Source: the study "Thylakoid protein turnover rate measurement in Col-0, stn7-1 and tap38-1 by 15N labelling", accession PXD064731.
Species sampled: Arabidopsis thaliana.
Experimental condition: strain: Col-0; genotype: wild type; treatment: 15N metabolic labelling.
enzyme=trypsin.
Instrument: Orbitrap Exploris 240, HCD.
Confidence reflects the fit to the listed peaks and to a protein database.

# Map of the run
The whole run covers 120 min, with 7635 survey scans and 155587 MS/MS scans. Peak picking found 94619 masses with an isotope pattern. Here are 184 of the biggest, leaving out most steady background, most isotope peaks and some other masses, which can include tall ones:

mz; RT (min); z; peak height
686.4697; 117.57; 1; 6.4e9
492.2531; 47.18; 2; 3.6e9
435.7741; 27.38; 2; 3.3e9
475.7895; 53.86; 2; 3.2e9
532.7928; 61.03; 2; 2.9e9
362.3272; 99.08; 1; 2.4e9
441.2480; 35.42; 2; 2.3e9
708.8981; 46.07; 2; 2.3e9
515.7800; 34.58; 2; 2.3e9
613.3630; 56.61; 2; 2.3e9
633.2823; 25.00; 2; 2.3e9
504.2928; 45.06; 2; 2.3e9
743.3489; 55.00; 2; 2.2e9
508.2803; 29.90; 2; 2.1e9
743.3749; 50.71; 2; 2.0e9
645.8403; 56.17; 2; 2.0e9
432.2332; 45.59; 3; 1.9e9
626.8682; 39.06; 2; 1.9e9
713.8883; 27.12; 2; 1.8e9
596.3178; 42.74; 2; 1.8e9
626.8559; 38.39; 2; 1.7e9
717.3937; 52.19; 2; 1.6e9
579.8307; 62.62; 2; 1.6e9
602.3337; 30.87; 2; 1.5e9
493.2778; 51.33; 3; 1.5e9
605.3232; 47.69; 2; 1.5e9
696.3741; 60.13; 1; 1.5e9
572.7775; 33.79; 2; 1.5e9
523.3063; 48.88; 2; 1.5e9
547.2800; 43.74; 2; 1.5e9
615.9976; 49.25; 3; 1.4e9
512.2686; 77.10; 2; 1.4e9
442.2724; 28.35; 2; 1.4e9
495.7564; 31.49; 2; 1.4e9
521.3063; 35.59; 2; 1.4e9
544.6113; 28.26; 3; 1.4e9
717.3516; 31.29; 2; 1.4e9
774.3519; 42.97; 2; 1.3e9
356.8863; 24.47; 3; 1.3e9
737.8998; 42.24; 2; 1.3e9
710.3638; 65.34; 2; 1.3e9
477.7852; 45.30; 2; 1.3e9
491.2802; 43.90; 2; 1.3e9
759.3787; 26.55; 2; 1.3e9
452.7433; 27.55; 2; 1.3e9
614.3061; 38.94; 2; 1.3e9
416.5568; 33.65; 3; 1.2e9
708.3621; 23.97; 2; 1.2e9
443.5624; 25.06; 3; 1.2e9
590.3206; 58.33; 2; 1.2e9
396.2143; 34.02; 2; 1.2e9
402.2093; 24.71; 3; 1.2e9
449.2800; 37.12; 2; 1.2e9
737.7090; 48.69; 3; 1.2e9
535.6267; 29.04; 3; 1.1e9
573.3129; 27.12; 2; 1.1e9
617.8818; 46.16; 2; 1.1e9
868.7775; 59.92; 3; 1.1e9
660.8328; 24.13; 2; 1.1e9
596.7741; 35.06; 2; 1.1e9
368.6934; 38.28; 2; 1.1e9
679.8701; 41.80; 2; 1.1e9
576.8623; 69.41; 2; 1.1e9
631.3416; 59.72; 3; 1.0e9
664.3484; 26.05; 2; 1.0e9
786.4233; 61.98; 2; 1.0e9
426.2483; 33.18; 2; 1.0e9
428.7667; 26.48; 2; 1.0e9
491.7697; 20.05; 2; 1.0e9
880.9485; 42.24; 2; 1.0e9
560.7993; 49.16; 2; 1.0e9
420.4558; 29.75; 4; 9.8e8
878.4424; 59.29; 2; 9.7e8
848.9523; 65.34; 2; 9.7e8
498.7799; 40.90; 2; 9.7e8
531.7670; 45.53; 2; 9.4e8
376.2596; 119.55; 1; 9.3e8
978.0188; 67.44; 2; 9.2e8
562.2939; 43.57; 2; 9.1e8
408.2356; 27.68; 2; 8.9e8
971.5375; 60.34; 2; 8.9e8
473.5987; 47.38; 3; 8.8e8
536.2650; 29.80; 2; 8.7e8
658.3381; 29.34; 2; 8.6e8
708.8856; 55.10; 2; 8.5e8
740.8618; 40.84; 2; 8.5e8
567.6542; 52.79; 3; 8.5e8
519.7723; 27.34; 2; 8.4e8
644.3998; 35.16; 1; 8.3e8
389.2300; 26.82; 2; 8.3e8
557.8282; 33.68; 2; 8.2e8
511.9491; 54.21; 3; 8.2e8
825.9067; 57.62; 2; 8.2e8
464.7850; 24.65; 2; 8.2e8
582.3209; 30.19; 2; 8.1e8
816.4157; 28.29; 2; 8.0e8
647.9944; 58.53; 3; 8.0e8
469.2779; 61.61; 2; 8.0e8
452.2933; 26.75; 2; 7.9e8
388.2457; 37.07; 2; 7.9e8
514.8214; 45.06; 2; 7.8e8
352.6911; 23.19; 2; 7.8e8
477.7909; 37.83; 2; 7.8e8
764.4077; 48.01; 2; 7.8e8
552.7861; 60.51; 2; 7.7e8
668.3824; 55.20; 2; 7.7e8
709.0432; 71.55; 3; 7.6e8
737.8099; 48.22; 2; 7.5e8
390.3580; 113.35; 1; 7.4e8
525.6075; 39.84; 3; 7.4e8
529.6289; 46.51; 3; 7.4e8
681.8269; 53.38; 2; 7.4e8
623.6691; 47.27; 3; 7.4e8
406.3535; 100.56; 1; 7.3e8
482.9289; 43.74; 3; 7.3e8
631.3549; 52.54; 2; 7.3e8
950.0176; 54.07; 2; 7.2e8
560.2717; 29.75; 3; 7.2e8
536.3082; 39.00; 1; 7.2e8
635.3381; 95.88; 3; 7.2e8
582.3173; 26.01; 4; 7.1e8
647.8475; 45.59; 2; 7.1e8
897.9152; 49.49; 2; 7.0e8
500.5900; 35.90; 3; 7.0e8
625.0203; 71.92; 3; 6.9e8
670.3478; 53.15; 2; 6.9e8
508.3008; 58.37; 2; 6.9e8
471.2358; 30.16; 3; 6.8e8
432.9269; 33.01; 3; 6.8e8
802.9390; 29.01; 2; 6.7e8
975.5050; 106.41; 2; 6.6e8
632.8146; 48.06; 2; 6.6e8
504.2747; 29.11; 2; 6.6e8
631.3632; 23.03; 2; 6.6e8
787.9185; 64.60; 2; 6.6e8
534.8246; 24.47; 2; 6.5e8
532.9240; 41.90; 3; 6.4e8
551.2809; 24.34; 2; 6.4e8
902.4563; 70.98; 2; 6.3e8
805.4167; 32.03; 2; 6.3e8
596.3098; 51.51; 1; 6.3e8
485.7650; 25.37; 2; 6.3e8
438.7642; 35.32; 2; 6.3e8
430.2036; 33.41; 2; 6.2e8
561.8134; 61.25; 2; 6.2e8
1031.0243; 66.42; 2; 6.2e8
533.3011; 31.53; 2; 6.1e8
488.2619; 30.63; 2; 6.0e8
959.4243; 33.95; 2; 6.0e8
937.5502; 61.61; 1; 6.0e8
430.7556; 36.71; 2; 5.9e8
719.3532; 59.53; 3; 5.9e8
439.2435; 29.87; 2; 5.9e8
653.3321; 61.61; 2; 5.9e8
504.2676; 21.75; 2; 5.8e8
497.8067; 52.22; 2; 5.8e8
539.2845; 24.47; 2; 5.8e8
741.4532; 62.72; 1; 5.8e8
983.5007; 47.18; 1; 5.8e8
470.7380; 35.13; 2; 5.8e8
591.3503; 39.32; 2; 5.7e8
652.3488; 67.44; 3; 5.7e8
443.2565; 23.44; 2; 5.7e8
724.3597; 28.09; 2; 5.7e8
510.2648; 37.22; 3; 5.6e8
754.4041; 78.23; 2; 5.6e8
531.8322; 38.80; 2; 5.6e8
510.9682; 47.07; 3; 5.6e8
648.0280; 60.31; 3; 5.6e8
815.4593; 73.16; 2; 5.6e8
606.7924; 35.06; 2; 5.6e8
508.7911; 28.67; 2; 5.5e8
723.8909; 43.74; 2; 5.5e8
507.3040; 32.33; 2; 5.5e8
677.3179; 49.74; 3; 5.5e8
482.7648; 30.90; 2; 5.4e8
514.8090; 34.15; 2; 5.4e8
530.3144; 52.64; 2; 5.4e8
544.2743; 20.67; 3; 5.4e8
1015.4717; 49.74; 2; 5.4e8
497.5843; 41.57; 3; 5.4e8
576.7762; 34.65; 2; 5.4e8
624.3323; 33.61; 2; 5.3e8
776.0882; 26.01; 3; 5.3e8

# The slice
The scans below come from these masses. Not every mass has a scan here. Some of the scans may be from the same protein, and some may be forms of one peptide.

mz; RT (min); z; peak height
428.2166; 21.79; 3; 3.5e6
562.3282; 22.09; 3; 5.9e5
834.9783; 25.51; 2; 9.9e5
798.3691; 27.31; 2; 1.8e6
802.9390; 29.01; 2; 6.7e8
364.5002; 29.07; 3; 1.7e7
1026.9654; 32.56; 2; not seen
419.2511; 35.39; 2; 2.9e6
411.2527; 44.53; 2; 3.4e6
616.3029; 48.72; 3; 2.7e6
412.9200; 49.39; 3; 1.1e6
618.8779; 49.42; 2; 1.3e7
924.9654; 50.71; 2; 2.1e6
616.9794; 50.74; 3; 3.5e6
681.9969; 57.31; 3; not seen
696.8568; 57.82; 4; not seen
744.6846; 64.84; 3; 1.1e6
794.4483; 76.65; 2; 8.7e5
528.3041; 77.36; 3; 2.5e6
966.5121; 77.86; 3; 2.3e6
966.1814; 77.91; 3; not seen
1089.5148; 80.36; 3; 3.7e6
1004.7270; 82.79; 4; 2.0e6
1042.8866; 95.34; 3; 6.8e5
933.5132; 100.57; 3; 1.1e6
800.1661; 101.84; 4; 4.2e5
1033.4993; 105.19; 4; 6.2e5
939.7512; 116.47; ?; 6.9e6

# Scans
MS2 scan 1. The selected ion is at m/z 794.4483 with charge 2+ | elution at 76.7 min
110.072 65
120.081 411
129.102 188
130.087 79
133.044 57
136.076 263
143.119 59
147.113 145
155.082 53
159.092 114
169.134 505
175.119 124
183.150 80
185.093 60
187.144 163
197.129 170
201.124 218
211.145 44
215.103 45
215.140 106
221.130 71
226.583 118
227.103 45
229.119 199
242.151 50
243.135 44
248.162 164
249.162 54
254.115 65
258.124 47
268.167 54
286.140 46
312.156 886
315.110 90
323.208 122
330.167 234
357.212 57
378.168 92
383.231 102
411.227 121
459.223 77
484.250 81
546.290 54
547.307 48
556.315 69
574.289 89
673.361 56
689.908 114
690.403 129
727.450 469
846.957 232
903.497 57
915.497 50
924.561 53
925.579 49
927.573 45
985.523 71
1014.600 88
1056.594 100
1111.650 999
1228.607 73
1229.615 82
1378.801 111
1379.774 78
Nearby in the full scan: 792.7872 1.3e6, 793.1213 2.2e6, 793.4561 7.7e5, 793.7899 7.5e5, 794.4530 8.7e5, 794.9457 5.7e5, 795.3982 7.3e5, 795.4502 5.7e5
Candidates, best first: {"DLTFPSSIPVSLVGR": "firm, 99%"}
From: Phototropin-2 (PHOT2, P93025)
Interpreted peaks:
mz,ion
120.08,immonium F
169.13,internal-PV-CO
175.12,y1
183.15,internal-IP-CO
185.09,internal-PS
187.14,internal-LT-CO
197.13,internal-PV
201.12,a2
211.15,internal-IP
215.14,internal-LT
229.12,b2
312.16,b3-H2O
330.17,b3
357.21,internal-SLVG
459.22,b4-H2O
546.29,a5
574.29,b5
727.45,y7
927.57,y9
1014.60,y10
1111.65,y11

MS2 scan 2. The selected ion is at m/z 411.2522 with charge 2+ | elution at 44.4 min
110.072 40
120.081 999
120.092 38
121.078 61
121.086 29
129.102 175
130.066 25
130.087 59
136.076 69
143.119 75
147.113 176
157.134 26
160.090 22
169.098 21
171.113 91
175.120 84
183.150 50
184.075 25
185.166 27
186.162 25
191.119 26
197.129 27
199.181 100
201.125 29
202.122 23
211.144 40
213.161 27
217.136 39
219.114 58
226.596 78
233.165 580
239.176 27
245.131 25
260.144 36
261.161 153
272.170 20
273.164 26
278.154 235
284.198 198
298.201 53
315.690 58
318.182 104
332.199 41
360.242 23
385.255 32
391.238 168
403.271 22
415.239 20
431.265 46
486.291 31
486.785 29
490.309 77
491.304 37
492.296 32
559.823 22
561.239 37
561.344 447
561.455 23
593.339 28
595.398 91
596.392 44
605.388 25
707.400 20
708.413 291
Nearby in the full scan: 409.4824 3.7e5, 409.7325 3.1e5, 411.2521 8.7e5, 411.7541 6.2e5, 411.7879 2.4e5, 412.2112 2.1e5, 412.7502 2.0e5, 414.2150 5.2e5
Candidates, best first: {"LFAVLMK": "firm, 99%"}
From: Emb2734 (AXX17_At5g19740, A0A178UQ41)
Interpreted peaks:
mz,ion
120.08,immonium F
121.09,immonium F iso1
129.10,y1-H2O
130.09,y1-NH3
143.12,internal-AV-CO
147.11,y1
171.11,internal-AV
185.17,internal-VL-CO
191.12,internal-FA-CO
213.16,internal-VL
217.14,internal-LM-CO
219.11,internal-FA
233.17,a2
245.13,internal-LM
260.14,y2-H2O
261.16,b2
278.15,y2
284.20,internal-AVL
318.18,internal-FAV
332.20,b3
391.24,y3
403.27,a4
415.24,internal-AVLM
431.27,b4
490.31,y4
561.34,y5
708.41,y6

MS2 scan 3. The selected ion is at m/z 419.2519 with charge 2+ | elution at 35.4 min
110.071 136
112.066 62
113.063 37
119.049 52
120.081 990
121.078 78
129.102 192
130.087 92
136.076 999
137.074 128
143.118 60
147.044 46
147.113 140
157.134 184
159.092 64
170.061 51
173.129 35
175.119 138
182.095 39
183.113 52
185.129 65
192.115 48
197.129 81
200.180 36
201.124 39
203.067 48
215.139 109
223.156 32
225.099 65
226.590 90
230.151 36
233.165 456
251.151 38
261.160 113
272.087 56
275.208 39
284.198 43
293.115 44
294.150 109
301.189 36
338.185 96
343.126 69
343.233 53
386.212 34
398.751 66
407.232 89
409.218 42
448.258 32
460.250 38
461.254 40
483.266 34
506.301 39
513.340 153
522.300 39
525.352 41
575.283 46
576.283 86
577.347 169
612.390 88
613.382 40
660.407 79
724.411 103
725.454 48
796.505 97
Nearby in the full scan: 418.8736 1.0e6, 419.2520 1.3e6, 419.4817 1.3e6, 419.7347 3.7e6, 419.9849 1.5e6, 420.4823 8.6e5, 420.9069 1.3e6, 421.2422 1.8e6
Against scan 2, this peptide measures about 16.00 Da heavier. The peaks in common include scan 2's b2 and y1. Moved by the same mass: that scan's y2 to 294.15, y3 to 407.23, y4 to 506.30, y5 to 577.35, y6 to 724.41.
Candidates, best first: {"LFAVLM(+15.99)K": "firm, 99%"}
From: Emb2734 (AXX17_At5g19740, A0A178UQ41)
Interpreted peaks:
mz,ion
120.08,immonium F
129.10,y1-H2O
130.09,y1-NH3
147.11,y1
230.15,y2-CH4SO
233.17,a2
261.16,b2
284.20,internal-AVL
294.15,y2
343.23,y3-CH4SO
407.23,y3
506.30,y4
513.34,y5-CH4SO
577.35,y5
660.41,y6-CH4SO
724.41,y6

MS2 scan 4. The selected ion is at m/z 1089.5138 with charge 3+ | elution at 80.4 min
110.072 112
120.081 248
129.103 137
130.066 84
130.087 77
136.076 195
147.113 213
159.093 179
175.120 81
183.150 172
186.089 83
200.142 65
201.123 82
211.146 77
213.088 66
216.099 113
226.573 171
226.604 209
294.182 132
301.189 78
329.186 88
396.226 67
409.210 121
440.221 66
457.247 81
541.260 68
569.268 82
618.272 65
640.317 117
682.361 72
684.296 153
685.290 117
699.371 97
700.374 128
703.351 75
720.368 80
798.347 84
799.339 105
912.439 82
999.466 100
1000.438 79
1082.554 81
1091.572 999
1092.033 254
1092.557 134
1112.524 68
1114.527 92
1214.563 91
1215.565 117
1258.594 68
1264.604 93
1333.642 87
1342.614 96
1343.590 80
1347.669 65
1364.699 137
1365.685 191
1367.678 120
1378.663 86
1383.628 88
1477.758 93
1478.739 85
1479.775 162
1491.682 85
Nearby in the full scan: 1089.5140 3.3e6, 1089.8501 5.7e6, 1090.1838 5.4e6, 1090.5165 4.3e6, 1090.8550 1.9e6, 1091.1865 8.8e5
Candidates, best first: {"AGLSQIEPDINEDPIGQFETNSIEMEDFK": "good, 90%"}
From: Photosynthetic NDH subunit of subcomplex B 5, chloroplastic (PNSB5, Q9FG89)
Interpreted peaks:
mz,ion
120.08,immonium F
129.10,y1-H2O
130.09,y1-NH3
147.11,y1
294.18,y2
301.19,a4
329.19,b4
409.21,y3
440.22,b5-NH3
457.25,b5
699.37,b7
798.35,y6
1000.44,y17++
1342.61,y11

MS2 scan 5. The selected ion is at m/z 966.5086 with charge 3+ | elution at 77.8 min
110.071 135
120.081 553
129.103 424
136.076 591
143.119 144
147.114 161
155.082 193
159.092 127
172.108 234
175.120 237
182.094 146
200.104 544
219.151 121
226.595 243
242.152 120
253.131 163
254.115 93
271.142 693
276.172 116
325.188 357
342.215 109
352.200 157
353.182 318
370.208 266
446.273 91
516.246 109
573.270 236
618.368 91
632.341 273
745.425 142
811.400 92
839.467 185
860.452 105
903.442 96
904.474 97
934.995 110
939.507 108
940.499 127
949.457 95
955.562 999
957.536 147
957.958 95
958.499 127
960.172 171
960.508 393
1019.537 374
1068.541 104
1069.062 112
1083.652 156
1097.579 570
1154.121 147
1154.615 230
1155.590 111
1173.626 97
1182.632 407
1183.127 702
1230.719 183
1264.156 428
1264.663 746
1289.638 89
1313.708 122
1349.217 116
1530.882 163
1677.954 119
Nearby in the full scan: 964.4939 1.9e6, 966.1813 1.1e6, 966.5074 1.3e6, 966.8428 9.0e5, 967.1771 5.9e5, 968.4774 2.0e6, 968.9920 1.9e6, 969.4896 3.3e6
Candidates, best first: {"QAAVYGLGVC(+57.02)AEFGGSVFKPLIGEALSR with an M+1 precursor": "firm, 99%"}
From: Emb2734 (AXX17_At5g19740, A0A178UQ41)
Interpreted peaks:
mz,ion
120.08,immonium F
136.08,immonium Y
172.11,a2
175.12,y1
182.09,b2-H2O
200.10,b2
242.15,internal-AAV
253.13,b3-H2O
254.12,b3-NH3
271.14,b3
276.17,internal-FK
342.22,a4
352.20,b4-H2O
353.18,b4-NH3
370.21,b4
446.27,y4
516.25,b5-NH3
573.27,b6-NH3
632.34,y6
745.43,y7
839.47,y16++
939.51,y18++
955.56,y9
960.17,p-H2O+++
960.51,p-NH3+++
1019.54,y19++
1069.06,y20++
1083.65,y10
1097.58,y21++
1154.12,y22++
1154.62,y22++ iso1
1173.63,y23-H2O++
1182.63,y23++
1183.13,y23++ iso1
1230.72,y11
1264.16,y24++
1264.66,y24++ iso1
1313.71,y25++
1349.22,y26++
1530.88,y15
1677.95,y16

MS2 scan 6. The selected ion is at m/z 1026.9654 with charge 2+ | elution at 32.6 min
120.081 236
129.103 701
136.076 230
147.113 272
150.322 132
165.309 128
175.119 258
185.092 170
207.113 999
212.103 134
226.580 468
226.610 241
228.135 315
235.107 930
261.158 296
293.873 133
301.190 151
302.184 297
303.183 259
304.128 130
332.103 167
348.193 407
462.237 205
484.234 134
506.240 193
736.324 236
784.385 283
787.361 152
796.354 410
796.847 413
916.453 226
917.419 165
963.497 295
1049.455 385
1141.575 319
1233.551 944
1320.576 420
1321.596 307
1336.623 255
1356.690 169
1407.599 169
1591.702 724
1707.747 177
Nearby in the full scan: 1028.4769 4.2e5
Candidates, best first: {"SFINPSSSPSPSETENMNK": "firm, 99%"}
From: Ribonuclease J (RNJ, Q84W56)
Interpreted peaks:
mz,ion
120.08,immonium F
129.10,y1-H2O
147.11,y1
185.09,internal-PS
207.11,a2
212.10,internal-NP
228.14,internal-IN
235.11,b2
261.16,y2
348.19,b3
462.24,b4
506.24,y4
736.32,y6
796.35,y15++
917.42,b9
1049.46,y9
1233.55,y11
1320.58,y12
1407.60,y13
1591.70,y15

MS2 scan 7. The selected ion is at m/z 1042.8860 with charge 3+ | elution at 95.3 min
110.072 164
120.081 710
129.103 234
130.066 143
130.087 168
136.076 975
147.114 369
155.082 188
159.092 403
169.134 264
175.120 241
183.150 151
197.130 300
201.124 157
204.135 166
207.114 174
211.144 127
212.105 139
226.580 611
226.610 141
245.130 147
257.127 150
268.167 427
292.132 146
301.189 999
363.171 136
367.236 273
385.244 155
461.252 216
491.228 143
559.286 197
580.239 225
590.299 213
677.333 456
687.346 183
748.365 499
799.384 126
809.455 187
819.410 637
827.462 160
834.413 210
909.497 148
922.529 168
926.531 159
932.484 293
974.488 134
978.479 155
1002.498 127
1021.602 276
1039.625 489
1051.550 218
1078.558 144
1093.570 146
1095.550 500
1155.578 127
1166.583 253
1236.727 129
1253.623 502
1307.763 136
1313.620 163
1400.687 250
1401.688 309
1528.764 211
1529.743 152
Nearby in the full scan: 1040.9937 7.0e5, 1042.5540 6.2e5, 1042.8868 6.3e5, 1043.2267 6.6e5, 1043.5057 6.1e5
Candidates, best first: {"LAISLGGNTIVPVAYQQFSAYLAASEWQK with an M+1 precursor": "good, 90%"}
From: Emb2734 (AXX17_At5g19740, A0A178UQ41)
Interpreted peaks:
mz,ion
120.08,immonium F
129.10,y1-H2O
130.09,y1-NH3
136.08,immonium Y
147.11,y1
159.09,immonium W
169.13,internal-VP-CO
197.13,internal-VP
201.12,internal-IS
257.13,internal-QQ
268.17,internal-PVA
292.13,internal-YQ
363.17,internal-AYQ
367.24,b4-H2O
385.24,b4
461.25,y3
491.23,internal-AYQQ
559.29,internal-PVAYQ
590.30,y4
677.33,y5
687.35,internal-PVAYQQ
748.37,y6
809.46,b9-H2O
819.41,y7
827.46,b9
922.53,b10-H2O
932.48,y8
1021.60,b11-H2O
1039.63,b11
1093.57,y19++
1095.55,y9
1166.58,y10
1253.62,y11
1400.69,y12
1401.69,y12 iso1
1528.76,y13

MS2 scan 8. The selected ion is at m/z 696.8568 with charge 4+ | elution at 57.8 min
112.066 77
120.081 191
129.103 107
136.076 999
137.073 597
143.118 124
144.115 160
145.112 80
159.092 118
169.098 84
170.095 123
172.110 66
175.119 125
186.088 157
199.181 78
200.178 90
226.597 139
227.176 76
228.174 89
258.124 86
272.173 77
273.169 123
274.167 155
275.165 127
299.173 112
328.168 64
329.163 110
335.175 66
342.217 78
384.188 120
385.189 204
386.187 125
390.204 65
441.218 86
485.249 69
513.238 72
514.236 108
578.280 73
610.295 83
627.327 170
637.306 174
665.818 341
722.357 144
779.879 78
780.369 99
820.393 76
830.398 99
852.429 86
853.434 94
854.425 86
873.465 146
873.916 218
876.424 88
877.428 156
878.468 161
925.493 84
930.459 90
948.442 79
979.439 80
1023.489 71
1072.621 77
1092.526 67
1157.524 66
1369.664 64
Candidates, best first: {"WAAINAIGQLSTDLGPDLQNQHHER": "firm, 99%"}
From: Emb2734 (AXX17_At5g19740, A0A178UQ41)
Interpreted peaks:
mz,ion
159.09,immonium W
175.12,y1
258.12,b2
299.17,internal-AIN
329.16,b3
441.22,y3
578.28,y4
610.30,b6-NH3
627.33,b6
637.31,y10++
665.82,y11++
722.36,y12++
779.88,y13++
830.40,y14++
873.92,y15++
925.49,b9
930.46,y16++
948.44,y7

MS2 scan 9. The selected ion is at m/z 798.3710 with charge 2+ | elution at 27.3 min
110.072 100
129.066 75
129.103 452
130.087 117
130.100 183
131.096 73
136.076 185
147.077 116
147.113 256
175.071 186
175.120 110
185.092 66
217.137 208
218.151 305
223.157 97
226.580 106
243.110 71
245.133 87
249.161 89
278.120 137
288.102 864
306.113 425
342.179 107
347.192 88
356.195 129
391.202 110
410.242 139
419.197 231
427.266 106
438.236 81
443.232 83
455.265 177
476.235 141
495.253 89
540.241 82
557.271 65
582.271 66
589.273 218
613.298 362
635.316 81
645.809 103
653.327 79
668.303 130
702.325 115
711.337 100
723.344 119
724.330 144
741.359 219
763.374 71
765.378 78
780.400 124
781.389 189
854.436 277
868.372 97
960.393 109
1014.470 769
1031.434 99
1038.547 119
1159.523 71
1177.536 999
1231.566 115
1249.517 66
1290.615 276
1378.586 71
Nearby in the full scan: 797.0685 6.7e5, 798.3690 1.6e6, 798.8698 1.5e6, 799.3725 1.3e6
Candidates, best first: {"SSMLYC(+57.02)IQHEEAK": "firm, 99%"}
From: Emb2734 (AXX17_At5g19740, A0A178UQ41)
Interpreted peaks:
mz,ion
110.07,immonium H
129.10,y1-H2O
130.09,y1-NH3
136.08,immonium Y
147.08,a2
147.11,y1
175.07,b2
217.14,internal-ML-CO
218.15,y2
245.13,internal-ML
278.12,a3
288.10,b3-H2O
306.11,b3
347.19,y3
391.20,a4
419.20,b4
476.24,y4
582.27,b5
589.27,y9++
613.30,y5
645.81,y10++
702.33,y11-H2O++
711.34,y11++
723.34,y6-H2O
724.33,y6-NH3
741.36,y6
854.44,y7
1014.47,y8
1159.52,y9-H2O
1177.54,y9
1249.52,b10
1290.62,y10
1378.59,b11

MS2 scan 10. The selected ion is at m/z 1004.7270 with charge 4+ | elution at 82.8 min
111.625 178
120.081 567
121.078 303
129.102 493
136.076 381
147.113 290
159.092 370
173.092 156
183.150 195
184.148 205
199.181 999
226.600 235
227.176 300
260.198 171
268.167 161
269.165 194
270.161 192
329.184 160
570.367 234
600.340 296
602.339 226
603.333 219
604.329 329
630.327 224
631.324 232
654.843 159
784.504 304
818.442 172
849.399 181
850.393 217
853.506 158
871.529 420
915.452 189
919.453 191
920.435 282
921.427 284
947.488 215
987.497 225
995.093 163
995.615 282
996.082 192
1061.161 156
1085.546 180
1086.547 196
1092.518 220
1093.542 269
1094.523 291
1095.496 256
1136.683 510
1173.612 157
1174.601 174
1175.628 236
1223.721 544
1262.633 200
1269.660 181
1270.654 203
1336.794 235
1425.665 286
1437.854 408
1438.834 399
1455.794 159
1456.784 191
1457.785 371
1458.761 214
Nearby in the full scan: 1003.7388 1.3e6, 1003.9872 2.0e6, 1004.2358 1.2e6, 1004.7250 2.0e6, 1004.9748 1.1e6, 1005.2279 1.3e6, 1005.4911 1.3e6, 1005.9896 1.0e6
Candidates, best first: {"LINDYNTMSIWDFNDKYGDVWDFTIEKDDIATR with an M+2 precursor": "tentative, 40%", "LINDYNTMSIWDFN(+0.98)DKYGDVWDFTIEKDDIATR with an M+1 precursor": "speculative, 10%", "another sequence or form": "tentative, 50%"}
Deamidation and a 13C precursor both add about 1 Da.
From: Photosynthetic NDH subunit of subcomplex B 5, chloroplastic (PNSB5, Q9FG89), if the peptide is right
Interpreted peaks (first sequence):
mz,ion
120.08,immonium F
136.08,immonium Y
159.09,immonium W
199.18,a2
227.18,b2
654.84,y11++
818.44,y7
947.49,y8
1086.55,y18++
1094.52,y27+++

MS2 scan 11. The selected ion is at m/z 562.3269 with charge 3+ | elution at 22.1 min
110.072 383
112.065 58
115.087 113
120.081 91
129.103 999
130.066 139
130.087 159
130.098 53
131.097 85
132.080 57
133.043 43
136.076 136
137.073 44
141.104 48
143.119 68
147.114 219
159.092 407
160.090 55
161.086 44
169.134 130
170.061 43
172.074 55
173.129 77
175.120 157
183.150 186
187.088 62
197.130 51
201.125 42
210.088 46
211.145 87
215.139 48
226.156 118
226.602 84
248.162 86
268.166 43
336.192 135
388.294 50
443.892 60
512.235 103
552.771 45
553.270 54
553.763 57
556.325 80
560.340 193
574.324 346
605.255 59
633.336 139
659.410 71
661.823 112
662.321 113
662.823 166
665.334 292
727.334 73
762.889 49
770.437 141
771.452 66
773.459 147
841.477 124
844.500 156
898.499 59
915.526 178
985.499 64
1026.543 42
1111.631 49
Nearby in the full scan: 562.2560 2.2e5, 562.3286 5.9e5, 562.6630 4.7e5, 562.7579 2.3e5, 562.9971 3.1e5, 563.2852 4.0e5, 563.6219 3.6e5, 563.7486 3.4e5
Candidates, best first: {"KSTSVAPVAANVGDLKK": "firm, 99%"}
From: Putative DNA-binding protein At1g48610 (At1g48610, Q94AD1)
Interpreted peaks:
mz,ion
129.10,y1-H2O
130.09,y1-NH3
147.11,y1
159.09,b3++
268.17,internal-VAP
336.19,b7++
388.29,y3
556.33,y11++
560.34,y5
574.32,b6
659.41,y6
770.44,b8
773.46,y7
841.48,b9
844.50,y8
898.50,y9-NH3
915.53,y9
1026.54,b11
1111.63,y11

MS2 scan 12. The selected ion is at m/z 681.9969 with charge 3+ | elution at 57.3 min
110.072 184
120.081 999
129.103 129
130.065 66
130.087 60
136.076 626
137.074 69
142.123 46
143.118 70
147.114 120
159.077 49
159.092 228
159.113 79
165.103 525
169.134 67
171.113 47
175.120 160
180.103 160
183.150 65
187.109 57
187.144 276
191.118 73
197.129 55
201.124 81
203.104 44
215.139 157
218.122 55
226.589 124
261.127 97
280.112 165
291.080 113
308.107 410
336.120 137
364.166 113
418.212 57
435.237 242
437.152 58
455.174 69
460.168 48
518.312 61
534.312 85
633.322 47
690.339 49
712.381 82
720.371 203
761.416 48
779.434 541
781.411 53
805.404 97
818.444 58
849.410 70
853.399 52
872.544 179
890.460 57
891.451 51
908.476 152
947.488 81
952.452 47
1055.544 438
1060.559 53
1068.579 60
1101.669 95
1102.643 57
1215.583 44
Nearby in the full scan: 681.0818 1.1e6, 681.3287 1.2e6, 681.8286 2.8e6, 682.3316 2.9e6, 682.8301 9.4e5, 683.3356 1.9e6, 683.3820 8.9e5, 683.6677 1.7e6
Candidates, best first: {"YGDVWDFTIEKDDIATR": "good, 90%"}
From: Photosynthetic NDH subunit of subcomplex B 5, chloroplastic (PNSB5, Q9FG89)
Interpreted peaks:
mz,ion
120.08,immonium F
136.08,immonium Y
159.09,immonium W
165.10,y3-H2O++
175.12,y1
336.12,b3
690.34,y6
805.40,y13++
818.44,y7
947.49,y8
1060.56,y9
Probable co-eluting peptide: FC(+57.02)FEPTSFTVK, 2+, precursor 681.83. Ions: y1 147.11, b2 308.11, y7 779.43, y8 908.48, y9 1055.54, y10 1215.58

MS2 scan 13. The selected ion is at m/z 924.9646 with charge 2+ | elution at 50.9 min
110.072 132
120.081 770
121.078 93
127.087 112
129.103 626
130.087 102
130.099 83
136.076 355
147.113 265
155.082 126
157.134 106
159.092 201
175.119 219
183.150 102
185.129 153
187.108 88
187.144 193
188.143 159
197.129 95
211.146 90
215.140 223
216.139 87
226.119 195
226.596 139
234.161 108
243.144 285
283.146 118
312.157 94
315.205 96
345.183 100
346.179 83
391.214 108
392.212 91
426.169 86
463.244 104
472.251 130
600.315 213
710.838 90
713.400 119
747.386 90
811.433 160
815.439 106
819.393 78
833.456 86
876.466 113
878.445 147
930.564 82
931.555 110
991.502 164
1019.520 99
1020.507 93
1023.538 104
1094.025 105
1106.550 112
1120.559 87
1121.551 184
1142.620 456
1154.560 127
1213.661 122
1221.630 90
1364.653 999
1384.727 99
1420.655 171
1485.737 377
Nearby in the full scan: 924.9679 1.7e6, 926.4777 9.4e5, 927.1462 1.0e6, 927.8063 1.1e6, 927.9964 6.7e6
Candidates, best first: {"IENKPEDYIFVYYR": "good, 90%"}
From: Violaxanthin de-epoxidase, chloroplastic (VDE1, Q39249)
Interpreted peaks:
mz,ion
120.08,immonium F
136.08,immonium Y
175.12,y1
215.14,a2
600.32,y4
747.39,y5
1023.54,y7
1120.56,y8-H2O
1364.65,y10

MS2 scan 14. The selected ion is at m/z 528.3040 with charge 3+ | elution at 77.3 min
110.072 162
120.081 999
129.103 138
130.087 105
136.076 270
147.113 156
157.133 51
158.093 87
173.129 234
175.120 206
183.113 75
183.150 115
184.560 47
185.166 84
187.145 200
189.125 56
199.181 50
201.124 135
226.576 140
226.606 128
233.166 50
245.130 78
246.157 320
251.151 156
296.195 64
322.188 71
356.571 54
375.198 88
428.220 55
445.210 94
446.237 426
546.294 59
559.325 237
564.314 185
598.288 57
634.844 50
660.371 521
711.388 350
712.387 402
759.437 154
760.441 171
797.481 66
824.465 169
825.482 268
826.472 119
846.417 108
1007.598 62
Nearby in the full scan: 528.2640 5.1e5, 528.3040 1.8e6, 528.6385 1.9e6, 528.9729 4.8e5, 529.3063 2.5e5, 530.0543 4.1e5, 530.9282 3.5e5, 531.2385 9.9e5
Candidates, best first: {"HLAIEFLVTLAEAR": "firm, 99%"}
From: Emb2734 (AXX17_At5g19740, A0A178UQ41)
Interpreted peaks:
mz,ion
110.07,immonium H
120.08,immonium F
158.09,y1-NH3
173.13,internal-VT-CO
175.12,y1
183.11,internal-VT-H2O
201.12,internal-VT
246.16,y2
251.15,b2
322.19,b3
375.20,y3
428.22,y4-H2O
446.24,y4
559.33,y5
564.31,b5
660.37,y6
711.39,b6
759.44,y7
824.47,b7

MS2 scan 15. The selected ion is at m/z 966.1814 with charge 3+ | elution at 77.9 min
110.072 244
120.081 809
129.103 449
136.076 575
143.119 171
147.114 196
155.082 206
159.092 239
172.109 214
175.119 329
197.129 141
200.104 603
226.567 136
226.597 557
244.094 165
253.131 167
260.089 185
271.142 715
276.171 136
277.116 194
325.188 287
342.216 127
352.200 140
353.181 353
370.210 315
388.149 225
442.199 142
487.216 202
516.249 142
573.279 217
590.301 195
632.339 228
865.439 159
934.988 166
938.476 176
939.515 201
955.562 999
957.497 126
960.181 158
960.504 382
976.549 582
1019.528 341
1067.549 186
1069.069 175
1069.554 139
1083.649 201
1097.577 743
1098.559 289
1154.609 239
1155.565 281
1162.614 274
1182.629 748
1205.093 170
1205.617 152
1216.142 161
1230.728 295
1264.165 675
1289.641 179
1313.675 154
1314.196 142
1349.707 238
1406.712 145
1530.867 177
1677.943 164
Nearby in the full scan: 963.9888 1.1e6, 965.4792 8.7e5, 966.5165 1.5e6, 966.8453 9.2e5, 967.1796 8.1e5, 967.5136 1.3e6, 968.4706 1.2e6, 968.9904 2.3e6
Candidates, best first: {"QAAVYGLGVC(+57.02)AEFGGSVFKPLIGEALSR": "firm, 99%"}
From: Emb2734 (AXX17_At5g19740, A0A178UQ41)
Interpreted peaks:
mz,ion
120.08,immonium F
136.08,immonium Y
172.11,a2
175.12,y1
200.10,b2
253.13,b3-H2O
271.14,b3
276.17,internal-FK
342.22,a4
352.20,b4-H2O
353.18,b4-NH3
370.21,b4
516.25,b5-NH3
590.30,b6
632.34,y6
939.52,y18++
955.56,y9
960.18,p-H2O+++
960.50,p-NH3+++
1019.53,y19++
1067.55,b21-H2O++
1069.07,y20++
1083.65,y10
1097.58,y21++
1182.63,y23++
1230.73,y11
1264.17,y24++
1530.87,y15
1677.94,y16
Probable co-eluting peptide: SGDQVVYTSSFFGDELWPADKLGFTK, 3+, precursor 965.47. Ions: y1 147.11, b3 260.09, b4 388.15, b5 487.22, y9 976.55

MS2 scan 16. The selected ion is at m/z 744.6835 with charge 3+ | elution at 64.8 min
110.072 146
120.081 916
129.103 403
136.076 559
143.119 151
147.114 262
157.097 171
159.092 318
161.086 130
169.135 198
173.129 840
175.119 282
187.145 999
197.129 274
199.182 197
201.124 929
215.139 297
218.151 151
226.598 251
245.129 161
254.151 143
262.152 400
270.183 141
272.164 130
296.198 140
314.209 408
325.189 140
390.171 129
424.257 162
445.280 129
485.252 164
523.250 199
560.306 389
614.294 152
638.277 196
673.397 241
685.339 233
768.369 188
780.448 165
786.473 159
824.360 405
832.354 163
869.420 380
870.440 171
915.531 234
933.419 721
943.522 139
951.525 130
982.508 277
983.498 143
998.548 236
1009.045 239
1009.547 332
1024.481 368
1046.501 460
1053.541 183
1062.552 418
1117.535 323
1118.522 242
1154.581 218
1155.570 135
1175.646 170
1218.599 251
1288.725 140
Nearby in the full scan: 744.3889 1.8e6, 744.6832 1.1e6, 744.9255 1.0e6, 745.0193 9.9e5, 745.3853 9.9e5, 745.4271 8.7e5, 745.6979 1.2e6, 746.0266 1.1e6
Candidates, best first: {"DKLINDYNTMSIWDFNDK": "good, 90%"}
From: Photosynthetic NDH subunit of subcomplex B 5, chloroplastic (PNSB5, Q9FG89)
Interpreted peaks:
mz,ion
120.08,immonium F
129.10,y1-H2O
136.08,immonium Y
147.11,y1
159.09,immonium W
523.25,y4
638.28,y5
824.36,y6
1024.48,y8

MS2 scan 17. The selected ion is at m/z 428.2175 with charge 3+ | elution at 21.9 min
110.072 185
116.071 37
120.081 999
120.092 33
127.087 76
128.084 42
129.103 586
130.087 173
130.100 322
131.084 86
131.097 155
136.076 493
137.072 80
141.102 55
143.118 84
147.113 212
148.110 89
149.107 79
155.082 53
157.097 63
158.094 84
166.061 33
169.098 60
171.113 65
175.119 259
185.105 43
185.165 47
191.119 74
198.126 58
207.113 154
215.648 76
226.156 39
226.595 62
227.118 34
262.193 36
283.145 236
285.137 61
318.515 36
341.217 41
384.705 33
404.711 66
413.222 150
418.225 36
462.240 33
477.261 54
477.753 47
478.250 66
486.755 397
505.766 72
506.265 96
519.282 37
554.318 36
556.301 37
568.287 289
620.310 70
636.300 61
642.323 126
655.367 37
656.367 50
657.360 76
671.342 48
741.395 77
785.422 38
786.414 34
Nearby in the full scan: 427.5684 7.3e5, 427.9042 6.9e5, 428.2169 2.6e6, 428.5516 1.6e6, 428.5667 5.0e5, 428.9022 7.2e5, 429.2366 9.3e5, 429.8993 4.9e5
Candidates, best first: {"FYFHEEVRR": "firm, 99%"}
From: Emb2734 (AXX17_At5g19740, A0A178UQ41)
Interpreted peaks:
mz,ion
110.07,immonium H
120.08,immonium F
136.08,immonium Y
158.09,y1-NH3
175.12,y1
215.65,y3++
283.15,a2
285.14,internal-FH
404.71,y6-NH3++
413.22,y6++
477.75,y7-H2O++
486.76,y7++
568.29,y8++
671.34,y5-NH3

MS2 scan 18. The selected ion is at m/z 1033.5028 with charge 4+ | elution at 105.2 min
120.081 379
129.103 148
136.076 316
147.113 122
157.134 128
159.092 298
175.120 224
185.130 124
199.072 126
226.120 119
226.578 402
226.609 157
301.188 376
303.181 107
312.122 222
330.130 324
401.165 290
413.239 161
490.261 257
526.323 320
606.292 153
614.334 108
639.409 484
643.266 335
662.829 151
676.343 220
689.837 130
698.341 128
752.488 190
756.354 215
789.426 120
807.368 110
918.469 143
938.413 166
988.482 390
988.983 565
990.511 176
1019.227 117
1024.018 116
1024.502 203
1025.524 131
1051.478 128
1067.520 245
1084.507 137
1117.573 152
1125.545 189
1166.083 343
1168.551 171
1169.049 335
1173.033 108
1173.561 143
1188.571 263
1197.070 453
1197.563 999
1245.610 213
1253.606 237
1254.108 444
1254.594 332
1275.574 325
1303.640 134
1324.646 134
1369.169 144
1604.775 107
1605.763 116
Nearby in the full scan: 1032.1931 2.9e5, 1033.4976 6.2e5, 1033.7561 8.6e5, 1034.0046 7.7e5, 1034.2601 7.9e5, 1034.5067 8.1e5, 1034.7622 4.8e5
Candidates, best first: {"(+42.01)-ASEANQLQQAQLAMVLGSDSAPFETLISHLMSSSNEQR": "good, 90%"}
From: Emb2734 (AXX17_At5g19740, A0A178UQ41)
Interpreted peaks:
mz,ion
120.08,immonium F
175.12,y1
303.18,y2
312.12,b3-H2O
330.13,b3
401.17,b4
643.27,b6
756.35,b7
807.37,y7
938.41,y8
988.48,y17++
988.98,y17++ iso1
1024.02,y18++
1051.48,y9
1067.52,y19++
1168.55,y21++
1169.05,y21++ iso1
1197.07,y22++
1197.56,y22++ iso1
1253.61,y23++
1254.11,y23++ iso1
1275.57,y11
1324.65,b12

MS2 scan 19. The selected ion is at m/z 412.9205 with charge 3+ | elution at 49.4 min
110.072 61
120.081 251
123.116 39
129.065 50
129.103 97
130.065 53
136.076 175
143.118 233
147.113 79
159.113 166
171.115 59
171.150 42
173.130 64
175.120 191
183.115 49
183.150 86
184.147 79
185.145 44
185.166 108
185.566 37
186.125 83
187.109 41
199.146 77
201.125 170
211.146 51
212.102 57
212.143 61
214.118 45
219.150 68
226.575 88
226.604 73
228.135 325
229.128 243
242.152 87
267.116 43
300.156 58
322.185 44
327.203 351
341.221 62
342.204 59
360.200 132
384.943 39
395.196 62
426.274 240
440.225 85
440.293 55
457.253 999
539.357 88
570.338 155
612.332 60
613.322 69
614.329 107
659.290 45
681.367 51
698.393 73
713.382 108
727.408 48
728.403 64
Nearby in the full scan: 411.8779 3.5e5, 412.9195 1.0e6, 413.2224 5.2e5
Candidates, best first: {"LNVVIQLPNAR": "firm, 99%"}
From: Emb2734 (AXX17_At5g19740, A0A178UQ41)
Interpreted peaks:
mz,ion
171.15,internal-VV-CO
175.12,y1
183.15,internal-LP-CO
186.13,internal-NV-CO
199.15,internal-VV
211.15,internal-LP
212.10,internal-PN
214.12,internal-NV
228.14,b2
229.13,y4++
242.15,internal-IQ
327.20,b3
341.22,internal-VIQ
360.20,y3
426.27,b4
440.23,y4-NH3
457.25,y4
539.36,b5
570.34,y5
681.37,y6-NH3
698.39,y6

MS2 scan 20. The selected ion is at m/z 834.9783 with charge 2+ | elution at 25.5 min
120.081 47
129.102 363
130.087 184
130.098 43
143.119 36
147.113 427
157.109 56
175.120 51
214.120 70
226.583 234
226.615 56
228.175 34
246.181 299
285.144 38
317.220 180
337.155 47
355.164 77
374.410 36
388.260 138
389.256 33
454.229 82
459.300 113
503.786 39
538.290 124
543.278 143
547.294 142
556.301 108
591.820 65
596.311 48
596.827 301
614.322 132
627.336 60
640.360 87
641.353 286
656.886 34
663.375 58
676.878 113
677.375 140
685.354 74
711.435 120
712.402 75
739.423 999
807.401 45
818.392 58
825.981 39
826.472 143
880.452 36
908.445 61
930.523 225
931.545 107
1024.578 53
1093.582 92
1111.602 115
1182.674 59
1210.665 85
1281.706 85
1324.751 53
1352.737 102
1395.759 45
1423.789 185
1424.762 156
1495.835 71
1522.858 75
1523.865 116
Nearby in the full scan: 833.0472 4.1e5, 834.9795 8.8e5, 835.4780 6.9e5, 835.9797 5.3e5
Candidates, best first: {"RNVAQAVPSTSVAAAVK": "firm, 99%"}
From: Putative DNA-binding protein At1g48610 (At1g48610, Q94AD1)
Interpreted peaks:
mz,ion
129.10,y1-H2O
130.09,y1-NH3
147.11,y1
214.12,internal-NV
228.18,y2-H2O
246.18,y2
317.22,y3
388.26,y4
459.30,y5
503.79,b10-H2O++
547.29,b11-H2O++
556.30,b11++
596.83,b12-H2O++
640.36,b6
641.35,b13++
676.88,b14++
677.38,b14++ iso1
711.44,a7
712.40,b15++
739.42,b7
825.98,p-H2O++
826.47,p-NH3++
930.52,y10
1024.58,b10
1093.58,b11-H2O
1111.60,b11
1182.67,a12
1210.67,b12
1281.71,b13
1324.75,a14
1352.74,b14
1423.79,b15
1495.84,y16-NH3
1522.86,b16
1523.87,b16 iso1

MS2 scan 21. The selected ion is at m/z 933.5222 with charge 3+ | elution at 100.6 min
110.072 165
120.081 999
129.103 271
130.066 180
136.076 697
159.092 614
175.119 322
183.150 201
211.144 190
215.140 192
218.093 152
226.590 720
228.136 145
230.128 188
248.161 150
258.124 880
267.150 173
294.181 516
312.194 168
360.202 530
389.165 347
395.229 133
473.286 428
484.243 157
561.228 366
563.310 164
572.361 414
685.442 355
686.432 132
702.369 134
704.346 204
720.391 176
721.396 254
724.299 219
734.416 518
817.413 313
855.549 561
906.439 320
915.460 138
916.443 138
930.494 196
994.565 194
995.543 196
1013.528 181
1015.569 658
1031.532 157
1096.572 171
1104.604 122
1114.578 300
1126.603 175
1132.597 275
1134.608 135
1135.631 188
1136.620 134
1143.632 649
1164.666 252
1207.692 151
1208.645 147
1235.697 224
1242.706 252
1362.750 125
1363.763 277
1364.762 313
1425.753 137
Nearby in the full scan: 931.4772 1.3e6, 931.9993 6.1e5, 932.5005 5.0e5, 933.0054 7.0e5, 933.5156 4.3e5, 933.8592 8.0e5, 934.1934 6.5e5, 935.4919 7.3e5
Candidates, best first: {"ISGPEIGYITTPITLVQC(+57.02)GLIVLGQR": "firm, 99%"}
From: Probable mitochondrial saccharopine dehydrogenase-like oxidoreductase At5g39410 (At5g39410, Q8LGI2)
Interpreted peaks:
mz,ion
136.08,immonium Y
175.12,y1
294.18,internal-TPI-H2O
312.19,internal-TPI
360.20,y3
473.29,y4
484.24,b5
572.36,y5
685.44,y6
817.41,b8
855.55,y8
930.49,b9
1013.53,b10-H2O
1015.57,y9
1031.53,b10
1104.60,a11
1114.58,b11-H2O
1126.60,y10-NH3
1132.60,b11
1143.63,y10
1242.71,y11
1425.75,b14-H2O

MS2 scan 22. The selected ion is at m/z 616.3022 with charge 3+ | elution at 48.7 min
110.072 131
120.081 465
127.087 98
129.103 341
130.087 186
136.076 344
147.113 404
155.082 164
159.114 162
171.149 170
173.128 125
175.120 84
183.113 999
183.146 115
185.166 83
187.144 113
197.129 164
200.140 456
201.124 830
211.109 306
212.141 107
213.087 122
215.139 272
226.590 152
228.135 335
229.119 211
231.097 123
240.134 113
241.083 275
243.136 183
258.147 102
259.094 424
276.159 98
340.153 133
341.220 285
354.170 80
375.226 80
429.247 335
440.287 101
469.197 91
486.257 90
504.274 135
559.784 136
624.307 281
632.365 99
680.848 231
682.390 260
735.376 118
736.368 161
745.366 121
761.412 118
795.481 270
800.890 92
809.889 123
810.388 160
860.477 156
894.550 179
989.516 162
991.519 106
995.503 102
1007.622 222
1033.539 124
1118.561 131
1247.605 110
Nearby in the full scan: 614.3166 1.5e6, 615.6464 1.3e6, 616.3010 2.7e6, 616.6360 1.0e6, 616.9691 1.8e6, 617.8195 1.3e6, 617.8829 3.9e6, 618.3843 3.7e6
Candidates, best first: {"EVEEIEEEVEKEVEK": "firm, 99%"}
From: Violaxanthin de-epoxidase, chloroplastic (VDE1, Q39249)
Interpreted peaks:
mz,ion
129.10,y1-H2O
130.09,y1-NH3
147.11,y1
201.12,a2
211.11,b2-H2O
229.12,b2
258.15,y2-H2O
276.16,y2
340.15,b3-H2O
375.23,y3
469.20,b4-H2O
486.26,y4-H2O
504.27,y4
559.78,y9++
624.31,y10++
632.37,y5
680.85,y11++
736.37,y12-H2O++
745.37,y12++
761.41,y6
800.89,y13-H2O++
809.89,y13++
810.39,y13++ iso1
860.48,y7
989.52,y8
1118.56,y9
1247.61,y10

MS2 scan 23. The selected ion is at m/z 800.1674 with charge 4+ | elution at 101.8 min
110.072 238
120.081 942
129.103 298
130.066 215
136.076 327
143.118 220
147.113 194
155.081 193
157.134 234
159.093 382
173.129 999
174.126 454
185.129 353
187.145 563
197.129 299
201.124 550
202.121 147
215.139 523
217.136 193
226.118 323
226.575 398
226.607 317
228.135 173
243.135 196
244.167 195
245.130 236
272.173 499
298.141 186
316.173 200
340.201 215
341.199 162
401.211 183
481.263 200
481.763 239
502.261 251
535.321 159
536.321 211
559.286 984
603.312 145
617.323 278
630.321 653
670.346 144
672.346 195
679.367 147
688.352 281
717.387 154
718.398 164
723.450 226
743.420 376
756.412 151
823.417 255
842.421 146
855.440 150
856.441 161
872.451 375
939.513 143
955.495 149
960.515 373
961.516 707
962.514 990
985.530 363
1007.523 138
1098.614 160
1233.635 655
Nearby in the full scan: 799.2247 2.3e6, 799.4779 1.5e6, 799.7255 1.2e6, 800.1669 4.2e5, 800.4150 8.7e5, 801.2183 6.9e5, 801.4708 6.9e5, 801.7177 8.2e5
Candidates, best first: {"TLTESLNNGNEATAQEALELLIELAGTEPR": "good, 90%"}
From: Emb2734 (AXX17_At5g19740, A0A178UQ41)
Interpreted peaks:
mz,ion
187.15,a2
197.13,b2-H2O
215.14,b2
272.17,y2
401.21,y3
502.26,y4
559.29,y5
630.32,y6
872.45,y8
985.53,y9
1098.61,y10

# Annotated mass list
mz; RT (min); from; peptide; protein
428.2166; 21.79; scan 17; FYFHEEVRR; Emb2734 (A0A178UQ41)
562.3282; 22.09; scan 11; KSTSVAPVAANVGDLKK; At1g48610
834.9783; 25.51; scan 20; RNVAQAVPSTSVAAAVK; At1g48610
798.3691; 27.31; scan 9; SSMLYC(+57.02)IQHEEAK; Emb2734 (A0A178UQ41)
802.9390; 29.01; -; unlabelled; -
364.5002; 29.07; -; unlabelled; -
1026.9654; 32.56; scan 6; SFINPSSSPSPSETENMNK; RNJ
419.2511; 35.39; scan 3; LFAVLM(+15.99)K; Emb2734 (A0A178UQ41)
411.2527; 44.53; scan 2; LFAVLMK; Emb2734 (A0A178UQ41)
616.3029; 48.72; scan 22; EVEEIEEEVEKEVEK; VDE1
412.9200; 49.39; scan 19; LNVVIQLPNAR; Emb2734 (A0A178UQ41)
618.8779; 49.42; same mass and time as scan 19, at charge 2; LNVVIQLPNAR; Emb2734 (A0A178UQ41)
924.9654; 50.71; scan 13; IENKPEDYIFVYYR; VDE1
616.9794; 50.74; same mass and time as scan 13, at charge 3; IENKPEDYIFVYYR; VDE1
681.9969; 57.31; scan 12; YGDVWDFTIEKDDIATR; PNSB5
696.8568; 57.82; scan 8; WAAINAIGQLSTDLGPDLQNQHHER; Emb2734 (A0A178UQ41)
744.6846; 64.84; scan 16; DKLINDYNTMSIWDFNDK; PNSB5
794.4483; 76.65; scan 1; DLTFPSSIPVSLVGR; PHOT2
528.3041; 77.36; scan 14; HLAIEFLVTLAEAR; Emb2734 (A0A178UQ41)
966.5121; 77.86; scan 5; QAAVYGLGVC(+57.02)AEFGGSVFKPLIGEALSR with an M+1 precursor; Emb2734 (A0A178UQ41)
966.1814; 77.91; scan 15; QAAVYGLGVC(+57.02)AEFGGSVFKPLIGEALSR; Emb2734 (A0A178UQ41)
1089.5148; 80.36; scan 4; AGLSQIEPDINEDPIGQFETNSIEMEDFK; PNSB5
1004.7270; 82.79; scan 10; LINDYNTMSIWDFNDKYGDVWDFTIEKDDIATR with an M+2 precursor (only a guess); PNSB5, if the peptide is right
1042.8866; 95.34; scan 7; LAISLGGNTIVPVAYQQFSAYLAASEWQK with an M+1 precursor; Emb2734 (A0A178UQ41)
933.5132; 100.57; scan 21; ISGPEIGYITTPITLVQC(+57.02)GLIVLGQR; At5g39410
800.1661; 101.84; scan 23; TLTESLNNGNEATAQEALELLIELAGTEPR; Emb2734 (A0A178UQ41)
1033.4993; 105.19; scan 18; (+42.01)-ASEANQLQQAQLAMVLGSDSAPFETLISHLMSSSNEQR; Emb2734 (A0A178UQ41)
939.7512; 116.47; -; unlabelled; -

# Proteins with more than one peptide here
- Scans 2, 3, 5, 7, 8, 9, 14, 15, 17, 18, 19 and 23: 10 peptides of Emb2734 (AXX17_At5g19740, A0A178UQ41). These scans cover residues 2-39, 106-118, 236-265, 293-306, 323-329, 366-394, 437-461, 724-732 and 942-980 of its 1116 residues.
- Scans 4, 12 and 16: 3 peptides of Photosynthetic NDH subunit of subcomplex B 5, chloroplastic (PNSB5, Q9FG89). These scans cover residues 50-78 and 178-212 of its 212 residues. Scan 10 may belong here too.
- Scans 11 and 20: 2 peptides of Putative DNA-binding protein At1g48610 (At1g48610, Q94AD1). These scans cover residues 78-94 and 163-179 of its 212 residues.
- Scans 13 and 22: 2 peptides of Violaxanthin de-epoxidase, chloroplastic (VDE1, Q39249). These scans cover residues 299-312 and 386-400 of its 462 residues.